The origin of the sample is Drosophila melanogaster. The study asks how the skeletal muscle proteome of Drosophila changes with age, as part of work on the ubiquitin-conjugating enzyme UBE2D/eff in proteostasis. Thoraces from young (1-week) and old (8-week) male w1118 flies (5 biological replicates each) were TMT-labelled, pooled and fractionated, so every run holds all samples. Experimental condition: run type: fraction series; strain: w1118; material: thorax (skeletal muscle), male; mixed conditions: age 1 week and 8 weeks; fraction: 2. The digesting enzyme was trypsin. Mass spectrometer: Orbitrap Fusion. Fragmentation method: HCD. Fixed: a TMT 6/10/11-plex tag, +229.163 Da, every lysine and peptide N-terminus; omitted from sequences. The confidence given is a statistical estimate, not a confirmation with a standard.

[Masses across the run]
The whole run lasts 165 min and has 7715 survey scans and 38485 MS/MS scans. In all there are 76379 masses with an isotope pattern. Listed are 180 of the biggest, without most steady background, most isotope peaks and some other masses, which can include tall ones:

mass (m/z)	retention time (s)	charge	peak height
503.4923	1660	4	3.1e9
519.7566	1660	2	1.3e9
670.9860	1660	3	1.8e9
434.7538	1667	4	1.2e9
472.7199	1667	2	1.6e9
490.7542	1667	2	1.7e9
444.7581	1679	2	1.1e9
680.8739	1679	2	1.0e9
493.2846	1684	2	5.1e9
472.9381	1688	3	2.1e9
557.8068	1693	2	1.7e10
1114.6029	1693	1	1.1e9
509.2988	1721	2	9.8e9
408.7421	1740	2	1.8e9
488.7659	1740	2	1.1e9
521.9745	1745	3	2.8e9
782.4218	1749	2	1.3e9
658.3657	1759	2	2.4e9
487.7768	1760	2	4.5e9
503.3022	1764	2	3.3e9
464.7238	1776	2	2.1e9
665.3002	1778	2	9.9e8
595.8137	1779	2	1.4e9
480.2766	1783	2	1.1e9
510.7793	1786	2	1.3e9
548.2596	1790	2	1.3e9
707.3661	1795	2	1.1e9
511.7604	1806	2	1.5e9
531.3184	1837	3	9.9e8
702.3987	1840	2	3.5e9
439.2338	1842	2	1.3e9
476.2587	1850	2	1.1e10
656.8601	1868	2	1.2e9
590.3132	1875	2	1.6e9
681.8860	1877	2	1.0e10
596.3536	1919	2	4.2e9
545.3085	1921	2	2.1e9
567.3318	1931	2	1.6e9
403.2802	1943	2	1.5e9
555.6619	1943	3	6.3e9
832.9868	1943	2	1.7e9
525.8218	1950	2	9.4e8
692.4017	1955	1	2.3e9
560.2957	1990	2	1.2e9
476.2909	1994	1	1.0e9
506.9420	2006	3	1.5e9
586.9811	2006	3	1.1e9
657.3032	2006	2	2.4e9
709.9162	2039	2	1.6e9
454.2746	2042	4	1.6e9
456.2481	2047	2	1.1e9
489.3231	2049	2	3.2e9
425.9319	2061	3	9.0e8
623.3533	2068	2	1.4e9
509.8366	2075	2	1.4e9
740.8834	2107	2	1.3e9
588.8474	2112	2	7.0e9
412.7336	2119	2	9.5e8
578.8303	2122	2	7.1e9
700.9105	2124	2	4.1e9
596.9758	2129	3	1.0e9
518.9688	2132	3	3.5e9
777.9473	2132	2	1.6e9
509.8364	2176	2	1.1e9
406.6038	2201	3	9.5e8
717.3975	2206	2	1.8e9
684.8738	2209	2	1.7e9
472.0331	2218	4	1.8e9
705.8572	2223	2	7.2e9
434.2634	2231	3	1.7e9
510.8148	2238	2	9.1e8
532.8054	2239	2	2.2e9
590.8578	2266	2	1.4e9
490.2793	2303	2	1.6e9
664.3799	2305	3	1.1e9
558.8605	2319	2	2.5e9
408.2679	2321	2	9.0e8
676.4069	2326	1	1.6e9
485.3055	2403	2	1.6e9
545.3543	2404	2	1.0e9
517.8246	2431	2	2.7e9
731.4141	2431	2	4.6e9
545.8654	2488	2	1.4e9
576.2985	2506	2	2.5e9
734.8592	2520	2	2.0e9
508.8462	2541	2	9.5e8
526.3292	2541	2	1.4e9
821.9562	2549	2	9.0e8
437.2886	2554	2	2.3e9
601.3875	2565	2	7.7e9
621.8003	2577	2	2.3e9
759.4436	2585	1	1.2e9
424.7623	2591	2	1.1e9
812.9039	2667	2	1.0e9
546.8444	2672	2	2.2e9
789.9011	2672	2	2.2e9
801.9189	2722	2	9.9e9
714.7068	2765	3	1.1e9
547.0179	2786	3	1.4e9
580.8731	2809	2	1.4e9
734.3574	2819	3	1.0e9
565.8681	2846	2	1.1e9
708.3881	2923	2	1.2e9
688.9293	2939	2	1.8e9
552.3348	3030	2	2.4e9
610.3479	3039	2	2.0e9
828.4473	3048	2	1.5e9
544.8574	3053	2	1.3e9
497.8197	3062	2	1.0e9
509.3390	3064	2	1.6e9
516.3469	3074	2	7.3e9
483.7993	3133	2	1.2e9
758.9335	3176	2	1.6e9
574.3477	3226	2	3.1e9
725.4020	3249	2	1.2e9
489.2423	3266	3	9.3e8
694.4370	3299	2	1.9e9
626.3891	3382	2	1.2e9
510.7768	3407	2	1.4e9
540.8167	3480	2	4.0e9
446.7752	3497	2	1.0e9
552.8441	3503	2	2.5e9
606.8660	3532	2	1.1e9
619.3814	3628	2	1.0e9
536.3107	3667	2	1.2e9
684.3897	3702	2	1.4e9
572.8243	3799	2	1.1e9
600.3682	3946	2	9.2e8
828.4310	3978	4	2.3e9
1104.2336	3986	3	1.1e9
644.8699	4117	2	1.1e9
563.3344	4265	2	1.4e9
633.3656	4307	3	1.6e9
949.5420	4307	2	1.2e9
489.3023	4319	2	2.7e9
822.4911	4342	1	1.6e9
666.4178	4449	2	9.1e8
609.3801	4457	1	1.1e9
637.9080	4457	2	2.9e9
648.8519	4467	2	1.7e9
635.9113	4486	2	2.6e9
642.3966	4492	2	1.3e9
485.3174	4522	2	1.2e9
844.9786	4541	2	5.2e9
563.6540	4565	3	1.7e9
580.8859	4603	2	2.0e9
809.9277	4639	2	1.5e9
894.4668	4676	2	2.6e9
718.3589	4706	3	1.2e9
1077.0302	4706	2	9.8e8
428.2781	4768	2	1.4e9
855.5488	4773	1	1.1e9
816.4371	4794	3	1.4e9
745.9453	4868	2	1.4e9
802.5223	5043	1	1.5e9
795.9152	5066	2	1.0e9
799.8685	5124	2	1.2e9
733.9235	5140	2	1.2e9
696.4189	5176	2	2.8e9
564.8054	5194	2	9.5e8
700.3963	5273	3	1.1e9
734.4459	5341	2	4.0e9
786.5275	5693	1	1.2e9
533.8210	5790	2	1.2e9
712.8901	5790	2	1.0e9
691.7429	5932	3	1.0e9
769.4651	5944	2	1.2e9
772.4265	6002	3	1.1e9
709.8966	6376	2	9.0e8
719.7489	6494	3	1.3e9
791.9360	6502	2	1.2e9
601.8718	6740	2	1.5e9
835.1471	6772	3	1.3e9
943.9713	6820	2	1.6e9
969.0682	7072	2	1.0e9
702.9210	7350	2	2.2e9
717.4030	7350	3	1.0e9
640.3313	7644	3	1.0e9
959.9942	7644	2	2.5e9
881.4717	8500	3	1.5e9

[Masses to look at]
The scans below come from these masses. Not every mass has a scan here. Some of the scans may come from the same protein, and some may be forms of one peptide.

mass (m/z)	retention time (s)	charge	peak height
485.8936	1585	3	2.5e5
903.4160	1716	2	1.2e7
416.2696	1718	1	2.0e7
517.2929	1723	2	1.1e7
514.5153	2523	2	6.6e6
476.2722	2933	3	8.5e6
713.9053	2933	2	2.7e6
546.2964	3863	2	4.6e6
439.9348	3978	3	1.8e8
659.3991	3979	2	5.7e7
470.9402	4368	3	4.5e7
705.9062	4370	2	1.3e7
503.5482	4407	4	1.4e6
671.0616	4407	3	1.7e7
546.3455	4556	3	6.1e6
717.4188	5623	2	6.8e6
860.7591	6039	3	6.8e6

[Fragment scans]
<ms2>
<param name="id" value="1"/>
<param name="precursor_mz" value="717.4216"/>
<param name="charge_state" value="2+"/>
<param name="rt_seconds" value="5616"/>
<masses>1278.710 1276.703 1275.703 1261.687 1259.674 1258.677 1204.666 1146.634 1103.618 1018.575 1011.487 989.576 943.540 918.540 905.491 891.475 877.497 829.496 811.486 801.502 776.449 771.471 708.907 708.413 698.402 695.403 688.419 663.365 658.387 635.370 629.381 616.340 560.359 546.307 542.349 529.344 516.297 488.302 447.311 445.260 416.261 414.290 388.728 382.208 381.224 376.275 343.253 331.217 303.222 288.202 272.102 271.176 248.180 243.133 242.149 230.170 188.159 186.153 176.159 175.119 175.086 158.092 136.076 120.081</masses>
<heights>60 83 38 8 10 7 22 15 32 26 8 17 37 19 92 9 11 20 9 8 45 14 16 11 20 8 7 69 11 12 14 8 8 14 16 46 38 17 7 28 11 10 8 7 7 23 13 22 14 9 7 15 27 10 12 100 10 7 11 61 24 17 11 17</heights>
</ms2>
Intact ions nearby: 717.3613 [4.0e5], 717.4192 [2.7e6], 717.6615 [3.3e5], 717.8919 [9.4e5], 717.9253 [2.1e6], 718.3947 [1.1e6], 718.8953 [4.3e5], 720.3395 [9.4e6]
Explained peaks:
  175.119 y1
  288.202 y2
  416.261 y3
  529.344 y4
  658.387 y5
  771.471 y6
  918.540 y7
  989.576 y8
  1103.618 y9
  331.217 b1
  445.260 b2
  516.297 b3
  663.365 b4
  776.449 b5
  905.491 b6
  1018.575 b7
  1146.634 b8
  158.092 y1-NH3
  271.176 y2-NH3
  303.222 a1
  488.302 a3
  635.370 a4
  877.497 a6
  708.413 precursor-H2O++
  708.907 precursor-NH3++
  242.149 int LQ
  243.133 int LE
  120.081 immonium F
  230.170 intact tag
Rank 1: TNAFLELQLR
Chance of being right: 0.99

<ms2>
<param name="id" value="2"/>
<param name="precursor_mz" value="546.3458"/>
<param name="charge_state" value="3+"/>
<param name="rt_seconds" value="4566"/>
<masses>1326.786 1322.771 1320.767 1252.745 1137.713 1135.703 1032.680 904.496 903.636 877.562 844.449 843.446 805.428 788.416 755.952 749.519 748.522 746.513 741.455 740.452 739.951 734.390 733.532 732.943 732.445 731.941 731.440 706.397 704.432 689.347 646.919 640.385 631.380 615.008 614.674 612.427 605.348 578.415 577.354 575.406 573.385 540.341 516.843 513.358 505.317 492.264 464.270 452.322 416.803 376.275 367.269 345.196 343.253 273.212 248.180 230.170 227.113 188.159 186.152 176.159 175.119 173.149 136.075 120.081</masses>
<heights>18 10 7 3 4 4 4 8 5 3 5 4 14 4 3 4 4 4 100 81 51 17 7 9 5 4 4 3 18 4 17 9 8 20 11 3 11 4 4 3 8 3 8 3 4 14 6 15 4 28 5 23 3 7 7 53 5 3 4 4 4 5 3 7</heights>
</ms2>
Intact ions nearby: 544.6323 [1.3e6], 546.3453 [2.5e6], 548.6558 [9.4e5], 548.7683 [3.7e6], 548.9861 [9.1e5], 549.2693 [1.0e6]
Explained peaks:
  376.275 y1
  733.532 y2
  367.269 y2++
  416.803 y3++
  903.636 y4
  452.322 y4++
  1032.680 y5
  516.843 y5++
  573.385 y6++
  646.919 y7++
  345.196 b1
  492.264 b2
  605.348 b3
  734.390 b4
  805.428 b5
  904.496 b6
  631.380 b7++
  464.270 a2
  577.354 a3
  706.397 a4
  540.341 precursor-H2O+++
  120.081 immonium F
  230.170 intact tag
Rank 1: DFLEAVKK
Chance of being right: 0.99

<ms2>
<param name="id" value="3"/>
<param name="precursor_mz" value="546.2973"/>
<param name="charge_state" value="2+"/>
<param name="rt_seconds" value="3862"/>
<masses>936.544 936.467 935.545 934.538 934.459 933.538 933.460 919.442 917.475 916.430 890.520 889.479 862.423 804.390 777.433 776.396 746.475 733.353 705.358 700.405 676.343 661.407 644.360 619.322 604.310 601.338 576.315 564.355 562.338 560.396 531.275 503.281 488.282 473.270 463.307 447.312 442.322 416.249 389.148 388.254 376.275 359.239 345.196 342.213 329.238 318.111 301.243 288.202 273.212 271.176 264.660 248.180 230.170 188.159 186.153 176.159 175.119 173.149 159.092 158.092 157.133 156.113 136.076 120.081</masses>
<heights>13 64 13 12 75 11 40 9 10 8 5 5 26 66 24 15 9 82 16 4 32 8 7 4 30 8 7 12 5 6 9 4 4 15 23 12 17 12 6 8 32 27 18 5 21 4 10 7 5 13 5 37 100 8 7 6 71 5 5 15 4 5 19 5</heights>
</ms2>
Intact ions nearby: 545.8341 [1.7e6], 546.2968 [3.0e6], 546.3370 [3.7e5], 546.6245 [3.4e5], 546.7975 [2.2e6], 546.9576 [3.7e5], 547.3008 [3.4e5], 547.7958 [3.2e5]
Explained peaks:
  175.119 y1
  288.202 y2
  359.239 y3
  488.282 y4
  619.322 y5
  676.343 y6
  416.249 b1
  473.270 b2
  604.310 b3
  733.353 b4
  804.390 b5
  917.475 b6
  158.092 y1-NH3
  271.176 y2-NH3
  342.213 y3-NH3
  388.254 a1
  576.315 a3
  705.358 a4
  776.396 a5
  889.479 a6
  318.111 int GME
  389.148 int GMEA
  159.092 immonium W
  230.170 intact tag
Rank 1: WGMEALR
Chance of being right: 0.99

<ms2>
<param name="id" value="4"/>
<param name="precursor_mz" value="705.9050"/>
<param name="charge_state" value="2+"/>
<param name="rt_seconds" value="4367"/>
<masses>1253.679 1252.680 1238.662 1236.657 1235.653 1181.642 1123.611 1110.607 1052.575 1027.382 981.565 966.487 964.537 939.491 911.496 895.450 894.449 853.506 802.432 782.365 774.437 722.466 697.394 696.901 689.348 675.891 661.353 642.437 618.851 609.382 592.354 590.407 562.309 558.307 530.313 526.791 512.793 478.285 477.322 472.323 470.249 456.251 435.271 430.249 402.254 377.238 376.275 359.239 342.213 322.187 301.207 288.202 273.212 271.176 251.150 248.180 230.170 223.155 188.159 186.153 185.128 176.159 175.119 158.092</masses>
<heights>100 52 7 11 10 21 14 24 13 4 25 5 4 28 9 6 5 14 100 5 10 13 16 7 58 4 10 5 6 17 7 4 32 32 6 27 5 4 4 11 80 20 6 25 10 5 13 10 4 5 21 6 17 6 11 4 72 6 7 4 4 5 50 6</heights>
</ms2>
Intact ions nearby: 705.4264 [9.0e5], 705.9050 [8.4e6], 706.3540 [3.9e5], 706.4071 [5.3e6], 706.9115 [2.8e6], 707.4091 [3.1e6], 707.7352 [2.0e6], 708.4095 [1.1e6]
Explained peaks:
  175.119 y1
  288.202 y2
  359.239 y3
  472.323 y4
  609.382 y5
  722.466 y6
  853.506 y7
  981.565 y8
  1110.607 y9
  301.207 b1
  430.249 b2
  558.307 b3
  689.348 b4
  802.432 b5
  939.491 b6
  470.249 b6++
  1052.575 b7
  526.791 b7++
  1123.611 b8
  562.309 b8++
  618.851 b9++
  158.092 y1-NH3
  271.176 y2-NH3
  342.213 y3-NH3
  592.354 y5-NH3
  964.537 y8-NH3
  273.212 a1
  402.254 a2
  530.313 a3
  661.353 a4
  774.437 a5
  911.496 a6
  696.901 precursor-H2O++
  697.394 precursor-NH3++
  185.128 int LA
  223.155 int LH-CO
  251.150 int LH
  322.187 int HLA
  435.271 int LHLA
  230.170 intact tag
Rank 1: AEQMLHLALR
Chance of being right: 0.99

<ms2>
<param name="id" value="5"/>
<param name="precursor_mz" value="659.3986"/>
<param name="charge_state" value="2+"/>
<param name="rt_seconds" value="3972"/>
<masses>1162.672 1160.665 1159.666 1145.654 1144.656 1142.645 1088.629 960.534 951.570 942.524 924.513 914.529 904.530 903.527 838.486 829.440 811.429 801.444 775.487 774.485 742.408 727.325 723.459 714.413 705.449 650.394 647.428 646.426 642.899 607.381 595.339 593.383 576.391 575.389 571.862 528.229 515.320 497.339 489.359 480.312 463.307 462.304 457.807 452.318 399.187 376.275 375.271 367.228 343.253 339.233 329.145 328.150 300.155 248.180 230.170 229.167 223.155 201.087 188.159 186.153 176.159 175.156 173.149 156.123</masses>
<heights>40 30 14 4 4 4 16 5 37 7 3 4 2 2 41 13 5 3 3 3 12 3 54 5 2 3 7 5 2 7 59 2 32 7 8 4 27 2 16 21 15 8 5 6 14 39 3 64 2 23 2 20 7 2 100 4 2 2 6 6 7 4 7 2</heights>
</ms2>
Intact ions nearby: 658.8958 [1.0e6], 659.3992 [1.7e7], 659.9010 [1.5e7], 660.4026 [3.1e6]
Explained peaks:
  376.275 y1
  489.359 y2
  576.391 y3
  723.459 y4
  838.486 y5
  951.570 y6
  367.228 b1
  480.312 b2
  595.339 b3
  742.408 b4
  829.440 b5
  942.524 b6
  705.449 y4-H2O
  462.304 b2-H2O
  811.429 b5-H2O
  924.513 b6-H2O
  339.233 a1
  452.318 a2
  714.413 a4
  801.444 a5
  914.529 a6
  650.394 precursor-H2O++
  230.170 intact tag
Rank 1: HIDFSLK
Chance of being right: 0.99

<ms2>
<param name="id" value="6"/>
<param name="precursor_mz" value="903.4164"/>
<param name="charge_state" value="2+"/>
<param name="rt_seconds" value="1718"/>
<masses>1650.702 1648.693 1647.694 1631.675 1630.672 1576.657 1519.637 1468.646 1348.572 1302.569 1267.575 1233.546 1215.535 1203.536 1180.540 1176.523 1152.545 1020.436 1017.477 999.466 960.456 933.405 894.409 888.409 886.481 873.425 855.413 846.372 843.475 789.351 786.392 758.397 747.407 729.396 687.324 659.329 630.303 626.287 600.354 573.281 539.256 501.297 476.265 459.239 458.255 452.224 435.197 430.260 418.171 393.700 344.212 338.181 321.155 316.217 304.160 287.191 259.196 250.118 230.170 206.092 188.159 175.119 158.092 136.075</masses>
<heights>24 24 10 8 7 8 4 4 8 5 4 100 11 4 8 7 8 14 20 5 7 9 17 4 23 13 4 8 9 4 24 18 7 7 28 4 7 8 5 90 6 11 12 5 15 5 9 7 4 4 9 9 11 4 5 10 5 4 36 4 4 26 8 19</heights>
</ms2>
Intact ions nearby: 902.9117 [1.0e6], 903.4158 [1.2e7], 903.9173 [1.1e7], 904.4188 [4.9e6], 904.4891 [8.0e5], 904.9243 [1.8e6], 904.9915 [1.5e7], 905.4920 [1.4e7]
Explained peaks:
  175.119 y1
  338.181 y2
  452.224 y3
  539.256 y4
  626.287 y5
  789.351 y6
  846.372 y7
  933.405 y8
  1020.436 y9
  1176.523 y11
  1233.546 y12
  1348.572 y13
  1519.637 y15
  287.191 b1
  344.212 b2
  458.255 b3
  573.281 b4
  630.303 b5
  687.324 b6
  786.392 b7
  873.425 b8
  960.456 b9
  1017.477 b10
  1180.540 b11
  1267.575 b12
  1468.646 b14
  158.092 y1-NH3
  321.155 y2-NH3
  435.197 y3-NH3
  1215.535 y12-H2O
  855.413 b8-H2O
  999.466 b10-H2O
  259.196 a1
  316.217 a2
  430.260 a3
  659.329 a6
  758.397 a7
  1152.545 a11
  894.409 precursor-H2O++
  136.075 immonium Y
  230.170 intact tag
Rank 1: GGNDGGVSSGYSSNYR
Chance of being right: 0.99

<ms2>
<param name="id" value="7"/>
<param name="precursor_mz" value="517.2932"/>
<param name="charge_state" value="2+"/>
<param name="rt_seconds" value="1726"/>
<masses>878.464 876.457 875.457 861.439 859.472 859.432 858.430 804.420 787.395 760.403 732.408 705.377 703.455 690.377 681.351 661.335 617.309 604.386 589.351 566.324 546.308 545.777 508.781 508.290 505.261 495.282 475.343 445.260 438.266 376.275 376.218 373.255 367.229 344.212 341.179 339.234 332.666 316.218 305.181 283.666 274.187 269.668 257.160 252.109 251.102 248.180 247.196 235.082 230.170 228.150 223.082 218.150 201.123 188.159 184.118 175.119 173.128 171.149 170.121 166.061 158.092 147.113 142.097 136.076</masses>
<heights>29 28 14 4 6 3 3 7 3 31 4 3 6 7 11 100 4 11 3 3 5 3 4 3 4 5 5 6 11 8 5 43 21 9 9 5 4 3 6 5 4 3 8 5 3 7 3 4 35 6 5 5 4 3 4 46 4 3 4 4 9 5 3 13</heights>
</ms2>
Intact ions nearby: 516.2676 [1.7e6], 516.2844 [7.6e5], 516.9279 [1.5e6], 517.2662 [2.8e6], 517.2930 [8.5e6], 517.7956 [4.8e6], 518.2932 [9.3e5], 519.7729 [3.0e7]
Explained peaks:
  175.119 y1
  274.187 y2
  373.255 y3
  690.377 y6
  344.212 b1
  445.260 b2
  546.308 b3
  661.335 b4
  760.403 b5
  859.472 b6
  158.092 y1-NH3
  257.160 y2-NH3
  316.218 a1
  732.408 a5
  508.290 precursor-H2O++
  508.781 precursor-NH3++
  230.170 intact tag
Rank 1: NTTDVVR
Chance of being right: 0.98

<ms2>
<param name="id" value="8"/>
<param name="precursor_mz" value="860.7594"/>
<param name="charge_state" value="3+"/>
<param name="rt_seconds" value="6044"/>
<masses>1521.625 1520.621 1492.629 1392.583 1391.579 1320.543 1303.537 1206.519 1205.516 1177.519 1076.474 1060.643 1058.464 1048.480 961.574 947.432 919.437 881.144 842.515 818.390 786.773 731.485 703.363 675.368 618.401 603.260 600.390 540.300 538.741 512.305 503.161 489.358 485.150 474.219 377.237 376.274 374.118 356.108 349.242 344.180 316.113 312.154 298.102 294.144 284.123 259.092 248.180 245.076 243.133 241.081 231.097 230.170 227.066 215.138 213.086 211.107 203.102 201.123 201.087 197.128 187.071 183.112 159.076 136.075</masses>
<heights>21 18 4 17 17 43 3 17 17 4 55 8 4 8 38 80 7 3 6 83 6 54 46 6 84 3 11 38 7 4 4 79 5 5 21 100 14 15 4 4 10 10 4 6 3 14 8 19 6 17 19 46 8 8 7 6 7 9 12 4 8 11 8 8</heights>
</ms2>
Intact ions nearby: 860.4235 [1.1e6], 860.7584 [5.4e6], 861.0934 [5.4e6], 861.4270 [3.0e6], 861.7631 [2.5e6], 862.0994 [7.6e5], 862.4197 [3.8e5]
Explained peaks:
  376.274 y1
  489.358 y2
  618.401 y3
  731.485 y4
  961.574 y6
  1060.643 y7
  377.237 b1
  540.300 b2
  703.363 b3
  818.390 b4
  947.432 b5
  1076.474 b6
  1205.516 b7
  1320.543 b8
  1391.579 b9
  1520.621 b10
  600.390 y3-H2O
  842.515 y5-H2O
  1058.464 b6-H2O
  349.242 a1
  512.305 a2
  675.368 a3
  919.437 a5
  1048.480 a6
  1177.519 a7
  1492.629 a10
  159.076 int DA-CO
  183.112 int VT-H2O
  187.071 int DA
  201.087 int AE
  201.123 int VT
  203.102 int TE-CO
  213.086 int TE-H2O
  215.138 int EI-CO
  227.066 int DE-H2O
  231.097 int TE
  241.081 int EE-H2O
  243.133 int EI
  245.076 int DE
  259.092 int EE
  298.102 int EDA-H2O
  316.113 int EDA
  344.180 int TEI
  356.108 int DEE-H2O
  374.118 int DEE
  503.161 int DEEE
  136.075 immonium Y
  230.170 intact tag
  1206.519 b7 iso1
  1392.583 b9 iso1
  1521.625 b10 iso1
Rank 1: FYYDEEEDAEVTEIEIK
Chance of being right: 0.99

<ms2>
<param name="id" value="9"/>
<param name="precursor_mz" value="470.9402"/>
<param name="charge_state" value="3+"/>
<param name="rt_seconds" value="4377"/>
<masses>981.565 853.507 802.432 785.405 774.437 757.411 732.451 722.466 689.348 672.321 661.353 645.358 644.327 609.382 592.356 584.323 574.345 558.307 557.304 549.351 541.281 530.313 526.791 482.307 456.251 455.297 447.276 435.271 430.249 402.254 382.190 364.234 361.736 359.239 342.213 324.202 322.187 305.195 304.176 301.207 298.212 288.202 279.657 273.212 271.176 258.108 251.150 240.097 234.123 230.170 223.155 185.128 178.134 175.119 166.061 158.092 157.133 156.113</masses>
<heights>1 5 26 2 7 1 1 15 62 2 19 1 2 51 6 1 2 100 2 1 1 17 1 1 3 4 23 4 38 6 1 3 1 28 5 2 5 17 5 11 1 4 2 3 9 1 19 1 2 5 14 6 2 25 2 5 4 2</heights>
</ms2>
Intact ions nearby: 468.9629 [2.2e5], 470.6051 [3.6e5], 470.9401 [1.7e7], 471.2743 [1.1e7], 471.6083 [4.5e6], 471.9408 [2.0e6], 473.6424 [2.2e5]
The same neutral mass as scan 4, at another charge and at about the same time. Recurring here: scan 4's b7++, y1, y2, y3, y5, y6, y7 and y8.
Explained peaks:
  175.119 y1
  288.202 y2
  359.239 y3
  609.382 y5
  305.195 y5++
  722.466 y6
  361.736 y6++
  853.507 y7
  981.565 y8
  301.207 b1
  430.249 b2
  558.307 b3
  689.348 b4
  802.432 b5
  526.791 b7++
  158.092 y1-NH3
  271.176 y2-NH3
  342.213 y3-NH3
  455.297 y4-NH3
  592.356 y5-NH3
  541.281 b3-NH3
  672.321 b4-NH3
  785.405 b5-NH3
  273.212 a1
  402.254 a2
  530.313 a3
  661.353 a4
  774.437 a5
  157.133 int LA-CO
  185.128 int LA
  223.155 int LH-CO
  240.097 int EQ-H2O
  251.150 int LH
  258.108 int EQ
  298.212 int LAL
  322.187 int HLA
  364.234 int LHL
  382.190 int MLH
  435.271 int LHLA
  230.170 intact tag
Rank 1: AEQMLHLALR
Chance of being right: 0.99

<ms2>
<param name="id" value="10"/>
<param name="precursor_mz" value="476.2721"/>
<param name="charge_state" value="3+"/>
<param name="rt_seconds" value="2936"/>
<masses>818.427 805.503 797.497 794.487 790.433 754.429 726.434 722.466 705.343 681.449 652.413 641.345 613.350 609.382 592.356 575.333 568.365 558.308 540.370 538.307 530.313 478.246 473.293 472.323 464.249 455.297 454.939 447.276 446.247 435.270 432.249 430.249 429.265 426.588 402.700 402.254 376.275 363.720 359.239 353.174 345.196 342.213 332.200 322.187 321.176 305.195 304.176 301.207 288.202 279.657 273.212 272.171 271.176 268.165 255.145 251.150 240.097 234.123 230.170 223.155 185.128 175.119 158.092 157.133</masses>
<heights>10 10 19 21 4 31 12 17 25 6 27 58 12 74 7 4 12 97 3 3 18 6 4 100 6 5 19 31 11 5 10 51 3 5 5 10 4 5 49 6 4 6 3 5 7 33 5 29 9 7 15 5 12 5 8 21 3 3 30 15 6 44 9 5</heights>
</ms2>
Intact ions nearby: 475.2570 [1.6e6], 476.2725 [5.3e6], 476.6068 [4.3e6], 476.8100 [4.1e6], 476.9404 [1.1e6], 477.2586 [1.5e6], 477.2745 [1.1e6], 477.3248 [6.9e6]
Relative to scan 9, this peptide measures about 16.00 Da heavier. Shared peaks include that scan's b2, b3, y1, y2, y3, y5, y5++ and y6. Shifted by that mass: that scan's b4 to 705.343, b5 to 818.427.
Explained peaks:
  175.119 y1
  288.202 y2
  359.239 y3
  472.323 y4
  609.382 y5
  305.195 y5++
  722.466 y6
  301.207 b1
  430.249 b2
  558.308 b3
  705.343 b4
  818.427 b5
  478.246 b6++
  158.092 y1-NH3
  271.176 y2-NH3
  342.213 y3-NH3
  455.297 y4-NH3
  592.356 y5-NH3
  805.503 y7-CH4SO
  641.345 b4-CH4SO
  754.429 b5-CH4SO
  273.212 a1
  402.254 a2
  530.313 a3
  790.433 a5
  454.939 precursor-CH4SO+++
  157.133 int LA-CO
  185.128 int LA
  223.155 int LH-CO
  251.150 int LH
  322.187 int HLA
  435.270 int LHLA
  230.170 intact tag
Rank 1: AEQM[Oxidation]LHLALR
Chance of being right: 0.99

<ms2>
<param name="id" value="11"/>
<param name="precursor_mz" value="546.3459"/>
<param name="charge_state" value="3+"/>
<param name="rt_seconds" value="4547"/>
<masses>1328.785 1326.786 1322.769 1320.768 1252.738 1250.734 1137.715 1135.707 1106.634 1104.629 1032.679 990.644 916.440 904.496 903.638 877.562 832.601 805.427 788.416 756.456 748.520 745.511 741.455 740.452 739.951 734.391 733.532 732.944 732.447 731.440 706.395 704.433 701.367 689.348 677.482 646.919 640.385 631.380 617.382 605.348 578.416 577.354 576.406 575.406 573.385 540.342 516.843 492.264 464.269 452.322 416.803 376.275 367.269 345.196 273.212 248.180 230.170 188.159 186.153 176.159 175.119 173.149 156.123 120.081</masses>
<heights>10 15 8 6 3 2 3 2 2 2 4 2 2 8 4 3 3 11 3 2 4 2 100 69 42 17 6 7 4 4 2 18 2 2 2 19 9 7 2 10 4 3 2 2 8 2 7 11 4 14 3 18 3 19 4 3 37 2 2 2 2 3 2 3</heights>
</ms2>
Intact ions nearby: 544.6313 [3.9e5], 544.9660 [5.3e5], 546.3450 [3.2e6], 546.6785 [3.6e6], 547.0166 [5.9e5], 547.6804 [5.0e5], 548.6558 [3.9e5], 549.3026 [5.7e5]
The same precursor as scan 2 and at about the same time. Shared peaks include that scan's y2++, y3++, y4, y4++, y5, y5++, y6++ and y7++.
Explained peaks:
  376.275 y1
  733.532 y2
  367.269 y2++
  832.601 y3
  416.803 y3++
  903.638 y4
  452.322 y4++
  1032.679 y5
  516.843 y5++
  573.385 y6++
  646.919 y7++
  345.196 b1
  492.264 b2
  605.348 b3
  734.391 b4
  805.427 b5
  904.496 b6
  631.380 b7++
  464.269 a2
  577.354 a3
  706.395 a4
  540.342 precursor-H2O+++
  120.081 immonium F
  230.170 intact tag
Rank 1: DFLEAVKK
Chance of being right: 0.99

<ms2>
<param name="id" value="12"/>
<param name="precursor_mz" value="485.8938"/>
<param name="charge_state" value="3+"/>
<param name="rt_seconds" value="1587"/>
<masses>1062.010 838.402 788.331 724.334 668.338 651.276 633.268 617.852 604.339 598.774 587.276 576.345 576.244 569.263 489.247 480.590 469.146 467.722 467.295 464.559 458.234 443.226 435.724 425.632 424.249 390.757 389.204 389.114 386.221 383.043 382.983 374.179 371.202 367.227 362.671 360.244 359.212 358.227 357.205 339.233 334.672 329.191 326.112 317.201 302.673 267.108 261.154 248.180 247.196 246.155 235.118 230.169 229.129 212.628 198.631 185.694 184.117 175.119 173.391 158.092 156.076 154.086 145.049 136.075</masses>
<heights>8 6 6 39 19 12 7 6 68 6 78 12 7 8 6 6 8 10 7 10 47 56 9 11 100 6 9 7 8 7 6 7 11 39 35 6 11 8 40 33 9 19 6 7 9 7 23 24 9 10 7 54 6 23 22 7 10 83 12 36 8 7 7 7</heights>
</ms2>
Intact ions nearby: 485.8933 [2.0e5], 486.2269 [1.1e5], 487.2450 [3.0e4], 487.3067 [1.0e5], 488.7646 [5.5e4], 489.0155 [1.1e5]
Explained peaks:
  175.119 y1
  246.155 y2
  651.276 y5
  788.331 y6
  367.227 b1
  184.117 b1++
  424.249 b2
  212.628 b2++
  261.154 b3++
  668.338 b4
  334.672 b4++
  467.722 b6++
  158.092 y1-NH3
  229.129 y2-NH3
  329.191 y3-CH4SO
  458.234 y4-CH4SO
  587.276 y5-CH4SO
  633.268 y5-H2O
  724.334 y6-CH4SO
  604.339 b4-CH4SO
  339.233 a1
  464.559 precursor-CH4SO+++
  230.169 intact tag
Rank 1: HGPM[Oxidation]HEEM[Oxidation]AR
Chance of being right: 0.99

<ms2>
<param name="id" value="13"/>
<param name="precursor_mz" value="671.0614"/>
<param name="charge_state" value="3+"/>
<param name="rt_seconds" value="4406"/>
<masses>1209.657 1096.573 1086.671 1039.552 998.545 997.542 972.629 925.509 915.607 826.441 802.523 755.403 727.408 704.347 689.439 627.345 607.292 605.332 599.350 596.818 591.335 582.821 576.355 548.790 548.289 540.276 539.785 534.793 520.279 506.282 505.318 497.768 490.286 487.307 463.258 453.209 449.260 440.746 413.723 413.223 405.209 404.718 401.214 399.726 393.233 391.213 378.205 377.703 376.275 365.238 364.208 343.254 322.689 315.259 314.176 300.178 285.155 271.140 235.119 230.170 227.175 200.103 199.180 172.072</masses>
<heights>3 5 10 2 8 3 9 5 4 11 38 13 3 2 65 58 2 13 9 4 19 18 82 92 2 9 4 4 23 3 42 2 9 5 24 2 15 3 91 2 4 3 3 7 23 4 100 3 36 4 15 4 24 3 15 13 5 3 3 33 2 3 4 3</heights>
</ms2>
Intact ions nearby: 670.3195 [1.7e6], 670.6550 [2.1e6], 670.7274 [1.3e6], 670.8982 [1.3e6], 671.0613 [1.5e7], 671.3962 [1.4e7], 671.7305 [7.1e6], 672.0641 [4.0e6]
Explained peaks:
  376.275 y1
  505.318 y2
  576.355 y3
  689.439 y4
  802.523 y5
  915.607 y6
  972.629 y7
  1086.671 y8
  393.233 b1
  490.286 b2
  627.345 b3
  314.176 b3++
  755.403 b4
  378.205 b4++
  826.441 b5
  413.723 b5++
  925.509 b6
  463.258 b6++
  1039.552 b7
  520.279 b7++
  1096.573 b8
  548.790 b8++
  1209.657 b9
  605.332 b9++
  487.307 y2-H2O
  404.718 b5-H2O++
  405.209 b5-NH3++
  539.785 b8-H2O++
  540.276 b8-NH3++
  596.818 b9-NH3++
  365.238 a1
  599.350 a3
  727.408 a4
  172.072 int NG
  199.180 int LL-CO
  200.103 int QA
  227.175 int LL
  235.119 int PH
  271.140 int VNG
  285.155 int AVN
  230.170 intact tag
Rank 1: YPHQAVNGLLLAEK
Chance of being right: 0.99

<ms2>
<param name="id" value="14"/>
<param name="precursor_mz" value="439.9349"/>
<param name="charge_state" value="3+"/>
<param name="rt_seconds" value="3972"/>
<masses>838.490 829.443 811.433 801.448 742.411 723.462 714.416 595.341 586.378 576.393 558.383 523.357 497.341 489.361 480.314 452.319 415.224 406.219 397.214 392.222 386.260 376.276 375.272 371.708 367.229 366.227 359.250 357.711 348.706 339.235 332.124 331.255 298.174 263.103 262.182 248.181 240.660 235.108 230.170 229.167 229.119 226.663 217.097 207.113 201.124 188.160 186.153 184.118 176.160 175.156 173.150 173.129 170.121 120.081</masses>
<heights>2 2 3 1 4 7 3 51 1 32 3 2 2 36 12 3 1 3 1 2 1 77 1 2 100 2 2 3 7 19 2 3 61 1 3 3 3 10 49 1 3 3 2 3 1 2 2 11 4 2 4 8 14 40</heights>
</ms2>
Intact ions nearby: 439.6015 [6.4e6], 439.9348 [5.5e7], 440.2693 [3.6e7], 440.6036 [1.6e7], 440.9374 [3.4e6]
The same neutral mass as scan 5, in a different charge state and at about the same time. Recurring here: that scan's b3, b4, b5, y1, y2, y3, y4 and y5.
Explained peaks:
  376.276 y1
  489.361 y2
  576.393 y3
  723.462 y4
  838.490 y5
  367.229 b1
  184.118 b1++
  480.314 b2
  240.660 b2++
  595.341 b3
  298.174 b3++
  742.411 b4
  371.708 b4++
  829.443 b5
  415.224 b5++
  359.250 y1-NH3
  558.383 y3-H2O
  811.433 b5-H2O
  406.219 b5-H2O++
  339.235 a1
  452.319 a2
  714.416 a4
  801.448 a5
  173.129 int SL-CO
  201.124 int SL
  207.113 int FS-CO
  217.097 int FS-H2O
  229.119 int ID
  235.108 int FS
  263.103 int DF
  120.081 immonium F
  230.170 intact tag
Rank 1: HIDFSLK
Chance of being right: 0.99

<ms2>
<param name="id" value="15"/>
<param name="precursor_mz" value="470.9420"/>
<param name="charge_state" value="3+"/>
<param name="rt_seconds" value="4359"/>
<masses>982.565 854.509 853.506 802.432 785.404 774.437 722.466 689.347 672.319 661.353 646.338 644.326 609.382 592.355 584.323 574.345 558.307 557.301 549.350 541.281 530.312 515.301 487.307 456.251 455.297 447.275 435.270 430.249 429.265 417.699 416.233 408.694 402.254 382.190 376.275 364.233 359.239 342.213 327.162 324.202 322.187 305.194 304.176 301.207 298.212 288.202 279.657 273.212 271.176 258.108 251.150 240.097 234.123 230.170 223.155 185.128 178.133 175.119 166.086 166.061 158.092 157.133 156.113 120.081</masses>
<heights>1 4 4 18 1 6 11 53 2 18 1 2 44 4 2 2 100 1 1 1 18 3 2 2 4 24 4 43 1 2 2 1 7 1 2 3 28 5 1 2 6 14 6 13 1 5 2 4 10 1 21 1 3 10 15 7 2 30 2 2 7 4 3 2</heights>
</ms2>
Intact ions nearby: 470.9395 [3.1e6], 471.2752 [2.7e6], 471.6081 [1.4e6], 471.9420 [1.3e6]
Same precursor as scan 9 and at about the same time. Shared peaks include scan 9's b5, y1, y2, y3, y5, y5++, y6 and y7.
Explained peaks:
  175.119 y1
  288.202 y2
  359.239 y3
  609.382 y5
  305.194 y5++
  722.466 y6
  853.506 y7
  301.207 b1
  430.249 b2
  558.307 b3
  689.347 b4
  802.432 b5
  158.092 y1-NH3
  271.176 y2-NH3
  342.213 y3-NH3
  455.297 y4-NH3
  592.355 y5-NH3
  541.281 b3-NH3
  672.319 b4-NH3
  785.404 b5-NH3
  273.212 a1
  402.254 a2
  530.312 a3
  661.353 a4
  774.437 a5
  157.133 int LA-CO
  185.128 int LA
  223.155 int LH-CO
  240.097 int EQ-H2O
  251.150 int LH
  258.108 int EQ
  298.212 int LAL
  322.187 int HLA
  364.233 int LHL
  382.190 int MLH
  435.270 int LHLA
  230.170 intact tag
  854.509 y7 iso1
Rank 1: AEQMLHLALR
Chance of being right: 0.99

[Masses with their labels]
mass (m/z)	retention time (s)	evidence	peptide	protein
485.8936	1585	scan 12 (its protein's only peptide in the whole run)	HGPM[Oxidation]HEEM[Oxidation]AR	PIG-O (rests on one peptide)
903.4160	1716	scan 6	GGNDGGVSSGYSSNYR	dNAT1
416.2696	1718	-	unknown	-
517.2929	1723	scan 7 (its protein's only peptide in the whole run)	NTTDVVR	CoRest (rests on one peptide)
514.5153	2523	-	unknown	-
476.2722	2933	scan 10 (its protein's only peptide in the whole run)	AEQM[Oxidation]LHLALR	Ttc19 (rests on one peptide)
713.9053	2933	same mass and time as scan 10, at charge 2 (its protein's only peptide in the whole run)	AEQM[Oxidation]LHLALR	Ttc19 (rests on one peptide)
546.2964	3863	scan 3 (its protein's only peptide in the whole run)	WGMEALR	Uncharacterized protein, isoform B (Q9VJW7) (rests on one peptide)
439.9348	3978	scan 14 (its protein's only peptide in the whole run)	HIDFSLK	RpS9 (rests on one peptide)
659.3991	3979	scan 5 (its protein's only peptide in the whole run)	HIDFSLK	RpS9 (rests on one peptide)
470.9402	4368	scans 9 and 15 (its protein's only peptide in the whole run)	AEQMLHLALR	Ttc19 (rests on one peptide)
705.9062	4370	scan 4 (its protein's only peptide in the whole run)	AEQMLHLALR	Ttc19 (rests on one peptide)
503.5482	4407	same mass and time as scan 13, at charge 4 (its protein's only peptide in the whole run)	YPHQAVNGLLLAEK	EMC8-9 (rests on one peptide)
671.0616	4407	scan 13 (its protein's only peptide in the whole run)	YPHQAVNGLLLAEK	EMC8-9 (rests on one peptide)
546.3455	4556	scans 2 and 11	DFLEAVKK	Rpt1
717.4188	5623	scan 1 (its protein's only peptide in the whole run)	TNAFLELQLR	beta-Man (rests on one peptide)
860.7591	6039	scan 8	FYYDEEEDAEVTEIEIK	dNAT1

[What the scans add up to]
- Scans 6 and 8: 2 peptides of Eukaryotic translation initiation factor 4 gamma 2 (dNAT1, Q5KTT4). These scans cover residues 406-421 and 1133-1149 of its 1526 residues.